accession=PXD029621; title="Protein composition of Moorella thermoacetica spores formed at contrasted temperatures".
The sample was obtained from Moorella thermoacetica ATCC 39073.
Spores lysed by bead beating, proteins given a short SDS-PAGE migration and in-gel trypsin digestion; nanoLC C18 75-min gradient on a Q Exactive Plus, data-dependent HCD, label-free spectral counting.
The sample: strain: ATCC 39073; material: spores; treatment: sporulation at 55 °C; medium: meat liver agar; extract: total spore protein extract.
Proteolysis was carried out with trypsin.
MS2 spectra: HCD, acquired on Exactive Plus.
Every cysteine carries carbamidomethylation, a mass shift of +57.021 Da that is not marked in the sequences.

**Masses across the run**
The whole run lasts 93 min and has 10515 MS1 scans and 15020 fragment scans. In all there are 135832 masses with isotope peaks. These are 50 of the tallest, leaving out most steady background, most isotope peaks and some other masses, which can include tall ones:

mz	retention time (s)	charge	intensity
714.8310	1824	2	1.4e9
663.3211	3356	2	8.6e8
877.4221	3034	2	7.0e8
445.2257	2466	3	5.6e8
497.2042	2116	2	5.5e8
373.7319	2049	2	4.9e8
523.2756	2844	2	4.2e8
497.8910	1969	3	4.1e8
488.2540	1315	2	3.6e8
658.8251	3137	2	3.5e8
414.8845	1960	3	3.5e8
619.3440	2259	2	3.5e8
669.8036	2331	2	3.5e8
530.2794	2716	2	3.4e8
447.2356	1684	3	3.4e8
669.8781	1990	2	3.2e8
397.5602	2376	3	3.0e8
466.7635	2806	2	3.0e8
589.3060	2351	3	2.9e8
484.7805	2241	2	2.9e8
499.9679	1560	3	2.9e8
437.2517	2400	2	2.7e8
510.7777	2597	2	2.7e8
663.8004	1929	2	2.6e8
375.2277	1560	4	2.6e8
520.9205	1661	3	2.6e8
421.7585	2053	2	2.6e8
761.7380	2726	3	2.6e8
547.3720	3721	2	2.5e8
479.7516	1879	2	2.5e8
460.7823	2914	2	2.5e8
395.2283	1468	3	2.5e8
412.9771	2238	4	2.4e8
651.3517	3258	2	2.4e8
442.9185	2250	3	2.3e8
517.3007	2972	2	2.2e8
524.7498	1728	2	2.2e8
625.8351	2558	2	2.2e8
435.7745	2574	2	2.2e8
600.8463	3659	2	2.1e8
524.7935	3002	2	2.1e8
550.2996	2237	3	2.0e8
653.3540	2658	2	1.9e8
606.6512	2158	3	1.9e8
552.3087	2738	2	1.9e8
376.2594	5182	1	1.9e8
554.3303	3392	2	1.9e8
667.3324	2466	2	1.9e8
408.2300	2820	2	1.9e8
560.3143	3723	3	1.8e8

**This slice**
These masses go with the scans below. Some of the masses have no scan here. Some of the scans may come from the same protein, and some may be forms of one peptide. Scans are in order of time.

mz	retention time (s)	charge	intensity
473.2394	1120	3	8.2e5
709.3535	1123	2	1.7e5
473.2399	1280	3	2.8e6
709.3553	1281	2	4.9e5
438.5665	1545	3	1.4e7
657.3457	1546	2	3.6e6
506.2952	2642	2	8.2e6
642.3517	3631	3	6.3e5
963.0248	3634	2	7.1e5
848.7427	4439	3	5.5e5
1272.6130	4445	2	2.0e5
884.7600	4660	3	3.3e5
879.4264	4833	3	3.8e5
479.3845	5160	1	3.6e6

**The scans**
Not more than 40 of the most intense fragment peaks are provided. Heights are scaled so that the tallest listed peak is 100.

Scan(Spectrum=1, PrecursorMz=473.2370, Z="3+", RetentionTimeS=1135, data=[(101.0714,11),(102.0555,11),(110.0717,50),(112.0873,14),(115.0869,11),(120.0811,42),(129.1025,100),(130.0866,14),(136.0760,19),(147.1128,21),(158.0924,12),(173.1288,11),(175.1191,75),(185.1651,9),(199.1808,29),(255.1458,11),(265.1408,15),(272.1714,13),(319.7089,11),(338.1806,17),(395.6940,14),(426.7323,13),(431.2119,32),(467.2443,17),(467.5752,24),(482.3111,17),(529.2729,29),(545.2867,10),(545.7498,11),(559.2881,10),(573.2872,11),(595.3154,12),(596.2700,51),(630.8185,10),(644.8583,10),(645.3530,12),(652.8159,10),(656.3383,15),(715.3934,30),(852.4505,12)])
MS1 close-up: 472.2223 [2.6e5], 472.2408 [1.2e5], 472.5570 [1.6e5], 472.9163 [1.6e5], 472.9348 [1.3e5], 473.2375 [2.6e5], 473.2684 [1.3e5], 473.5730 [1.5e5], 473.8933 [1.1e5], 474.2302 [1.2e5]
Peptide call: LLTNDADRATGDR, probability 99%
Source protein: Aminomethyltransferase (gcvT, Q2RH46)
Fragment annotation: 112.0873 (immonium R-NH3), 158.0924 (y1-NH3+), 175.1191 (y1+), 199.1808 (a2+), 338.1806 (y6++), 395.6940 (y7++), 431.2119 (y8++), 545.7498 (y10++), 596.2700 (y11++), 652.8159 (y12++)

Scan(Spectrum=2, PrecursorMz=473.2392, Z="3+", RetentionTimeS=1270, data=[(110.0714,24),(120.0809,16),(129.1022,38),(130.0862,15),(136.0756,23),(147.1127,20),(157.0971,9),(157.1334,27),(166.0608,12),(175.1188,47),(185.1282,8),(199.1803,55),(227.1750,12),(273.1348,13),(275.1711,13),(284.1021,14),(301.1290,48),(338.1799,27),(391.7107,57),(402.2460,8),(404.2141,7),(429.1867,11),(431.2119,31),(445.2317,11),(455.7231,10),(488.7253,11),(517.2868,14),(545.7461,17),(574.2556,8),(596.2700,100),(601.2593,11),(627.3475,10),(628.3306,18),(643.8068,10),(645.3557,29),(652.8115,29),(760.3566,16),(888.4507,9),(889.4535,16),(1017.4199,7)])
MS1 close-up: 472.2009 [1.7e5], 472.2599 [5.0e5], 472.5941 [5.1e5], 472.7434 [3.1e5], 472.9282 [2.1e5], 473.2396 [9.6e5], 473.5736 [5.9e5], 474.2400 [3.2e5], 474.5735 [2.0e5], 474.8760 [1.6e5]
The same precursor as scan 1, but 2 min later. The peaks in common include scan 1's y1+, y6++, y8++, y10++, y11++ and y12++.
Peptide call: LLTNDADRATGDR, probability 99%
Source protein: Aminomethyltransferase (gcvT, Q2RH46)
Fragment annotation: 175.1188 (y1+), 199.1803 (a2+), 227.1750 (b2+), 338.1799 (y6++), 431.2119 (y8++), 488.7253 (y9++), 545.7461 (y10++), 596.2700 (y11++), 628.3306 (b6+), 643.8068 (y12-H2O++), 652.8115 (y12++)

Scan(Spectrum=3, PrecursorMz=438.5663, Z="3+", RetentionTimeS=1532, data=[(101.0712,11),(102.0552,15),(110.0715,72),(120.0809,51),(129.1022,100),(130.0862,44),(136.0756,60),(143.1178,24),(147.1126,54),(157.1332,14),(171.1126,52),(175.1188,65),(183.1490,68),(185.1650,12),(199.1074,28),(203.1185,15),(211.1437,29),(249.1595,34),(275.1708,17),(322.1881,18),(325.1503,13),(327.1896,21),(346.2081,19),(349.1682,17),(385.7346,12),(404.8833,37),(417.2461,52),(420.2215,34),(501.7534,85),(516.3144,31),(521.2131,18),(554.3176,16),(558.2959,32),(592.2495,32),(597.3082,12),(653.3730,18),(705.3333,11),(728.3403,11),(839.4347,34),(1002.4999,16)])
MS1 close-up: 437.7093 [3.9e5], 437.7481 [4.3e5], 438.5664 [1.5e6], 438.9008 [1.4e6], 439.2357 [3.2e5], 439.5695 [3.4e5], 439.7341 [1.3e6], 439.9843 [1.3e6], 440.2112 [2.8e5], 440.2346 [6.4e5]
Peptide call: TPLYGEHVAAGAK, probability 99%
Source protein: Aminomethyltransferase (gcvT, Q2RH46)
Fragment annotation: 102.0552 (immonium E), 110.0715 (immonium H), 129.1022 (y1-H2O+), 130.0862 (y1-NH3+), 136.0756 (immonium Y), 147.1126 (y1+), 171.1126 (a2+), 183.1490 (internal PL-CO), 199.1074 (b2+), 211.1437 (internal PL), 275.1708 (y3+), 327.1896 (y7++), 346.2081 (y4+), 404.8833 (y12+++), 417.2461 (y5+), 420.2215 (y9++), 501.7534 (y10++), 516.3144 (y6+), 558.2959 (y11++), 653.3730 (y7+), 839.4347 (y9+), 1002.4999 (y10+)

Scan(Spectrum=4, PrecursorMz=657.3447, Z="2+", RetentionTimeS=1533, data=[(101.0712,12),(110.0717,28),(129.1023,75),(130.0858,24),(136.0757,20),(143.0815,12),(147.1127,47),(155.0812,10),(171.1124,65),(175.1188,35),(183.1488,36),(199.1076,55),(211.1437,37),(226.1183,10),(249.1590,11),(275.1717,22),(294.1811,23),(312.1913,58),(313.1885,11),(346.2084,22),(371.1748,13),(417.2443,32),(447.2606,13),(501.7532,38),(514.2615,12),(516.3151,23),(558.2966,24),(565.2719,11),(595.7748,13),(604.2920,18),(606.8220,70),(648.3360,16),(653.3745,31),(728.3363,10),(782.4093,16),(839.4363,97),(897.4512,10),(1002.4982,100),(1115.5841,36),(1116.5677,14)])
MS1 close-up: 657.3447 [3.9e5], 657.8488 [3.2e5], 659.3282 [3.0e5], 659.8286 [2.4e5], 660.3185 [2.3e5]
Same neutral mass as scan 3, in a different charge state and at about the same time. Recurring here: scan 3's y4+, y5+, y6+, y7+, y9+, y10+, y10++ and y11++.
Peptide call: TPLYGEHVAAGAK, probability 99%
Source protein: Aminomethyltransferase (gcvT, Q2RH46)
Fragment annotation: 110.0717 (immonium H), 129.1023 (y1-H2O+), 130.0858 (y1-NH3+), 136.0757 (immonium Y), 143.0815 (internal AA), 147.1127 (y1+), 171.1124 (a2+), 183.1488 (internal PL-CO), 199.1076 (b2+), 211.1437 (internal PL), 275.1717 (y3+), 294.1811 (b3-H2O+), 312.1913 (b3+), 346.2084 (y4+), 417.2443 (y5+), 501.7532 (y10++), 514.2615 (b5-H2O+), 516.3151 (y6+), 558.2966 (y11++), 606.8220 (y12++), 648.3360 (precursor-H2O++), 653.3745 (y7+), 782.4093 (y8+), 839.4363 (y9+), 897.4512 (b8+), 1002.4982 (y10+), 1115.5841 (y11+)

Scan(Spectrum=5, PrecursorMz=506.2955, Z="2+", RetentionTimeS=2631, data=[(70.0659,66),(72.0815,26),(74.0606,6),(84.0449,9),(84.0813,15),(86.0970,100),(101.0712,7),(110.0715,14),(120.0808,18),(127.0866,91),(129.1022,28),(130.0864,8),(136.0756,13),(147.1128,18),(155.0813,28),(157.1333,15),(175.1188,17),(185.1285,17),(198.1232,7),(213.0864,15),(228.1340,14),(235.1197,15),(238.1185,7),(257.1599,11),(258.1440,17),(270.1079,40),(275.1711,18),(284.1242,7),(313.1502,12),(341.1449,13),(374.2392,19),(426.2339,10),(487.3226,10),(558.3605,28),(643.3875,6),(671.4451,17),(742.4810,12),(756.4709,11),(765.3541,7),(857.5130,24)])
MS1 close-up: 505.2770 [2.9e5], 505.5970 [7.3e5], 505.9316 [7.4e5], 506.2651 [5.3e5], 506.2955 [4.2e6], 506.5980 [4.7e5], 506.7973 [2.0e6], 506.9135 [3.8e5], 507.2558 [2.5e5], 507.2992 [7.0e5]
Peptide call: GPDALALVQK, probability 99%
Source protein: Aminomethyltransferase (gcvT, Q2RH46)
Fragment annotation: 70.0659 (immonium P), 72.0815 (immonium V), 84.0449 (immonium Q-NH3), 84.0813 (immonium K-NH3), 86.0970 (immonium L/I), 101.0712 (immonium Q), 127.0866 (a2+), 129.1022 (y1-H2O+), 130.0864 (y1-NH3+), 147.1128 (y1+), 155.0813 (b2+), 157.1333 (internal AL-CO), 185.1285 (internal AL), 213.0864 (internal PD), 228.1340 (internal VQ), 257.1599 (y2-H2O+), 258.1440 (y2-NH3+), 270.1079 (b3+), 275.1711 (y2+), 284.1242 (internal PDA), 313.1502 (a4+), 341.1449 (b4+), 374.2392 (y3+), 487.3226 (y4+), 558.3605 (y5+), 671.4451 (y6+), 742.4810 (y7+), 857.5130 (y8+)

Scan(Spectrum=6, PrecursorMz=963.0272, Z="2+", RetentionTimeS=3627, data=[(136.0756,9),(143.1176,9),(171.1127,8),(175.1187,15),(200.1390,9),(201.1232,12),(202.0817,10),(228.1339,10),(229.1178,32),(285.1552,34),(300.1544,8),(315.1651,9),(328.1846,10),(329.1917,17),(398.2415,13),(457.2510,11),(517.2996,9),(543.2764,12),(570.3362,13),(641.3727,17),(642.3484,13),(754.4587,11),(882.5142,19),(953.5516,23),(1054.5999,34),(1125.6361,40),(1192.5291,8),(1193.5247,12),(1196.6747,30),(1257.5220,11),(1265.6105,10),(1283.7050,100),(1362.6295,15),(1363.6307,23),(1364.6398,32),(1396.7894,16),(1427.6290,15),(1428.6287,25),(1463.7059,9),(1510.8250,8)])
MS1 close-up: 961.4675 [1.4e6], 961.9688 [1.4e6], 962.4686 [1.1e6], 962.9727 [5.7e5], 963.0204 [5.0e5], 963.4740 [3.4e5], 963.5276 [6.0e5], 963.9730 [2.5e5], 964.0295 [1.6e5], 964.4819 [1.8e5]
Peptide call: VEVSNISAATAQLALQGPR, probability 99%
Source protein: Aminomethyltransferase (gcvT, Q2RH46)
Fragment annotation: 175.1187 (y1+), 200.1390 (internal NI-CO), 201.1232 (a2+), 202.0817 (internal SN), 228.1339 (internal NI), 229.1178 (b2+), 315.1651 (internal SNI), 328.1846 (b3+), 329.1917 (y3+), 457.2510 (y4+), 570.3362 (y5+), 641.3727 (y6+), 642.3484 (b6+), 754.4587 (y7+), 882.5142 (y8+), 953.5516 (y9+), 1054.5999 (y10+), 1125.6361 (y11+), 1196.6747 (y12+), 1283.7050 (y13+), 1396.7894 (y14+), 1510.8250 (y15+)

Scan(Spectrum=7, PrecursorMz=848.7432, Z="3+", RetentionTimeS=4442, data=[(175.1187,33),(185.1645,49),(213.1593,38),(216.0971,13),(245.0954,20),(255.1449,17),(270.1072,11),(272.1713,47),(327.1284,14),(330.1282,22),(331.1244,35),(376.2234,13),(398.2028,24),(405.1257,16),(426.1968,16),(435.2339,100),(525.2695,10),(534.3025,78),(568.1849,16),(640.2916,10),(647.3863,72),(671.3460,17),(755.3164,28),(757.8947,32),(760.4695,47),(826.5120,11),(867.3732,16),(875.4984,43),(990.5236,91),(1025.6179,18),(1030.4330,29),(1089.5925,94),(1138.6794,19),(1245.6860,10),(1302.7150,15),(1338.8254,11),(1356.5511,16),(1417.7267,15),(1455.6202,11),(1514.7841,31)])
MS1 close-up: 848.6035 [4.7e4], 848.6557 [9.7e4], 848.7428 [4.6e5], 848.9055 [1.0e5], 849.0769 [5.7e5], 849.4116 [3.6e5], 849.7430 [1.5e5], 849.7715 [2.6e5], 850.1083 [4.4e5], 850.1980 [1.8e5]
Peptide call: VIYSPM[Oxidation]CYPDGGVVDDLLVYPR, probability 99%
Source protein: Aminomethyltransferase (gcvT, Q2RH46)
Fragment annotation: 175.1187 (y1+), 185.1645 (a2+), 213.1593 (b2+), 245.0954 (internal PM[Oxidation]), 255.1449 (y2-NH3+), 270.1072 (internal PDG), 272.1713 (y2+), 327.1284 (internal PDGG), 330.1282 (internal VDD), 376.2234 (b3+), 405.1257 (internal PM[Oxidation]C), 426.1968 (internal PDGGV), 435.2339 (y3+), 525.2695 (internal PDGGVV), 534.3025 (y4+), 568.1849 (internal PM[Oxidation]CY), 647.3863 (y5+), 757.8947 (y14++), 760.4695 (y6+), 867.3732 (b7+), 875.4984 (y7+), 990.5236 (y8+), 1030.4330 (b8+), 1089.5925 (y9+), 1245.6860 (y11+), 1356.5511 (b12+), 1417.7267 (y13+), 1455.6202 (b13+), 1514.7841 (y14+)

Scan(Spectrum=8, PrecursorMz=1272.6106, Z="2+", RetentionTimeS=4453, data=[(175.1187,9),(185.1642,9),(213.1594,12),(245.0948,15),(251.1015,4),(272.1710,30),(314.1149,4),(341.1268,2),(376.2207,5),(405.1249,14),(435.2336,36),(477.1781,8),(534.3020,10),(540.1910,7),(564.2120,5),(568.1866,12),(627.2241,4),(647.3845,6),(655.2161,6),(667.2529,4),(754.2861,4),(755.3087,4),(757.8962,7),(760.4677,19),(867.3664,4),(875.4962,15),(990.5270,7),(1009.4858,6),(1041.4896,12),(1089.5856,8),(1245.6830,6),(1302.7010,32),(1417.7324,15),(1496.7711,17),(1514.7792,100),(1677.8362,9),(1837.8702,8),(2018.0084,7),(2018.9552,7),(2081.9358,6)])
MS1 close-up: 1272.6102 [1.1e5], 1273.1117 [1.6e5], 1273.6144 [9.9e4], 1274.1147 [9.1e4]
Same neutral mass as scan 7, in a different charge state and at about the same time. Recurring here: that scan's y6+, y7+, y8+, y9+, y11+, y13+, y14+ and y14++.
Peptide call: VIYSPM[Oxidation]CYPDGGVVDDLLVYPR, probability 99%
Source protein: Aminomethyltransferase (gcvT, Q2RH46)
Fragment annotation: 175.1187 (y1+), 185.1642 (a2+), 213.1594 (b2+), 245.0948 (internal PM[Oxidation]), 251.1015 (internal YS), 272.1710 (y2+), 376.2207 (b3+), 405.1249 (internal PM[Oxidation]C), 435.2336 (y3+), 534.3020 (y4+), 568.1866 (internal PM[Oxidation]CY), 647.3845 (y5+), 757.8962 (y14++), 760.4677 (y6+), 867.3664 (b7+), 875.4962 (y7+), 990.5270 (y8+), 1009.4858 (y18-CH4SO++), 1041.4896 (y18++), 1089.5856 (y9+), 1245.6830 (y11+), 1302.7010 (y12+), 1417.7324 (y13+), 1496.7711 (y14-H2O+), 1514.7792 (y14+), 1677.8362 (y15+), 1837.8702 (y16+), 2081.9358 (y18+)

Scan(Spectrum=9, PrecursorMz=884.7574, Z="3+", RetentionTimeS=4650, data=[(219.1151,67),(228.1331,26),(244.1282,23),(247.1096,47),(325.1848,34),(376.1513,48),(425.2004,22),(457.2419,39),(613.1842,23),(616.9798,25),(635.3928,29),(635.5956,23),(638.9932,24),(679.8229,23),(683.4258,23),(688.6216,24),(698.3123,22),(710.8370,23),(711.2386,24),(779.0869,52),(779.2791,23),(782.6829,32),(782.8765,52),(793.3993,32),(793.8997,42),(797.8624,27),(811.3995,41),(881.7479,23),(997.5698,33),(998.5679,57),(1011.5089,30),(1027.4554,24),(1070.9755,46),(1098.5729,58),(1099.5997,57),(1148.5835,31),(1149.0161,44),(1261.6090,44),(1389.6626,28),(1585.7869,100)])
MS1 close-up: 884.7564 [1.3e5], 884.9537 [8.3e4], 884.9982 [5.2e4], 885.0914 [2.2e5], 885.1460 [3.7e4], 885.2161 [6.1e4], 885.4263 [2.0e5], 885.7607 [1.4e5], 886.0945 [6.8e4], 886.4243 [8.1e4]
Peptide call: M[Oxidation]VEFGGWLMPVQYSSIIEEHQR, probability 90%
Source protein: Aminomethyltransferase (gcvT, Q2RH46)
Fragment annotation: 219.1151 (a2+), 247.1096 (b2+), 325.1848 (internal PVQ), 376.1513 (b3+), 698.3123 (y5+), 793.3993 (y13++), 793.8997 (y13++ M+1), 811.3995 (y6+), 1011.5089 (y8+), 1261.6090 (y10+), 1389.6626 (y11+), 1585.7869 (y13+)

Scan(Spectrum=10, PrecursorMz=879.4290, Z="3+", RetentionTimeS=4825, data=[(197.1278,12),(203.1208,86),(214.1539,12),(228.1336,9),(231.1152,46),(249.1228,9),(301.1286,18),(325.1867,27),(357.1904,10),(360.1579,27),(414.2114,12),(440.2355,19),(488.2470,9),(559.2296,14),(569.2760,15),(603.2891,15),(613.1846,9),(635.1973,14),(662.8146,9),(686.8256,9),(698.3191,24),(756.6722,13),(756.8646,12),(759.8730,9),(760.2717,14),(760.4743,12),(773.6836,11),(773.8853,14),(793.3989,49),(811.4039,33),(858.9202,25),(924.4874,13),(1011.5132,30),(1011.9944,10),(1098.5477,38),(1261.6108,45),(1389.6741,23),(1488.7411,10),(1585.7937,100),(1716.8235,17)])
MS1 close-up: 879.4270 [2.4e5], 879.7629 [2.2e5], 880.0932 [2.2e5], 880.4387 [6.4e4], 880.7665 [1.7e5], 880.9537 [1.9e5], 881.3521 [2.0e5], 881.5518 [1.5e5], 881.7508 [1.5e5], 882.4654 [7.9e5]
Against scan 9, the neutral mass is about 15.99 Da lighter. Recurring here: scan 9's y5+, y6+, y8+, y10+, y11+, y13+ and y13++. Moved by the same mass: scan 9's b3+ to 360.1579.
Peptide call: MVEFGGWLMPVQYSSIIEEHQR, probability 99%
Source protein: Aminomethyltransferase (gcvT, Q2RH46)
Fragment annotation: 197.1278 (internal PV), 203.1208 (a2+), 228.1336 (internal VQ), 231.1152 (b2+), 301.1286 (internal GGW), 325.1867 (internal PVQ), 357.1904 (internal GWL), 360.1579 (b3+), 414.2114 (internal GGWL), 440.2355 (y3+), 488.2470 (internal PVQY), 569.2760 (y4+), 686.8256 (y11-NH3++), 698.3191 (y5+), 793.3989 (y13++), 811.4039 (y6+), 858.9202 (y14++), 924.4874 (y7+), 1011.5132 (y8+), 1098.5477 (y9+), 1261.6108 (y10+), 1389.6741 (y11+), 1488.7411 (y12+), 1585.7937 (y13+), 1716.8235 (y14+)

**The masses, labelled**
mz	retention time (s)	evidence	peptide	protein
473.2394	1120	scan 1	LLTNDADRATGDR	gcvT
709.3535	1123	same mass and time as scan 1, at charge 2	LLTNDADRATGDR	gcvT
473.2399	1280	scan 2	LLTNDADRATGDR	gcvT
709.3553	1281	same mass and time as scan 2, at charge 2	LLTNDADRATGDR	gcvT
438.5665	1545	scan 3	TPLYGEHVAAGAK	gcvT
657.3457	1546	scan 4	TPLYGEHVAAGAK	gcvT
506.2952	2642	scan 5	GPDALALVQK	gcvT
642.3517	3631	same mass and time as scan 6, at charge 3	VEVSNISAATAQLALQGPR	gcvT
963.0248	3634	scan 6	VEVSNISAATAQLALQGPR	gcvT
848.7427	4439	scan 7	VIYSPM[Oxidation]CYPDGGVVDDLLVYPR	gcvT
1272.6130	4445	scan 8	VIYSPM[Oxidation]CYPDGGVVDDLLVYPR	gcvT
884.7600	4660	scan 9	M[Oxidation]VEFGGWLMPVQYSSIIEEHQR	gcvT
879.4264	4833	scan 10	MVEFGGWLMPVQYSSIIEEHQR	gcvT
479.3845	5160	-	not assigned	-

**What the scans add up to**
- Scans 1, 2, 3, 4, 5, 6, 7, 8, 9 and 10: 6 peptides of Aminomethyltransferase (gcvT, Q2RH46). These scans cover residues 7-41, 61-105 and 135-153 of its 366 residues.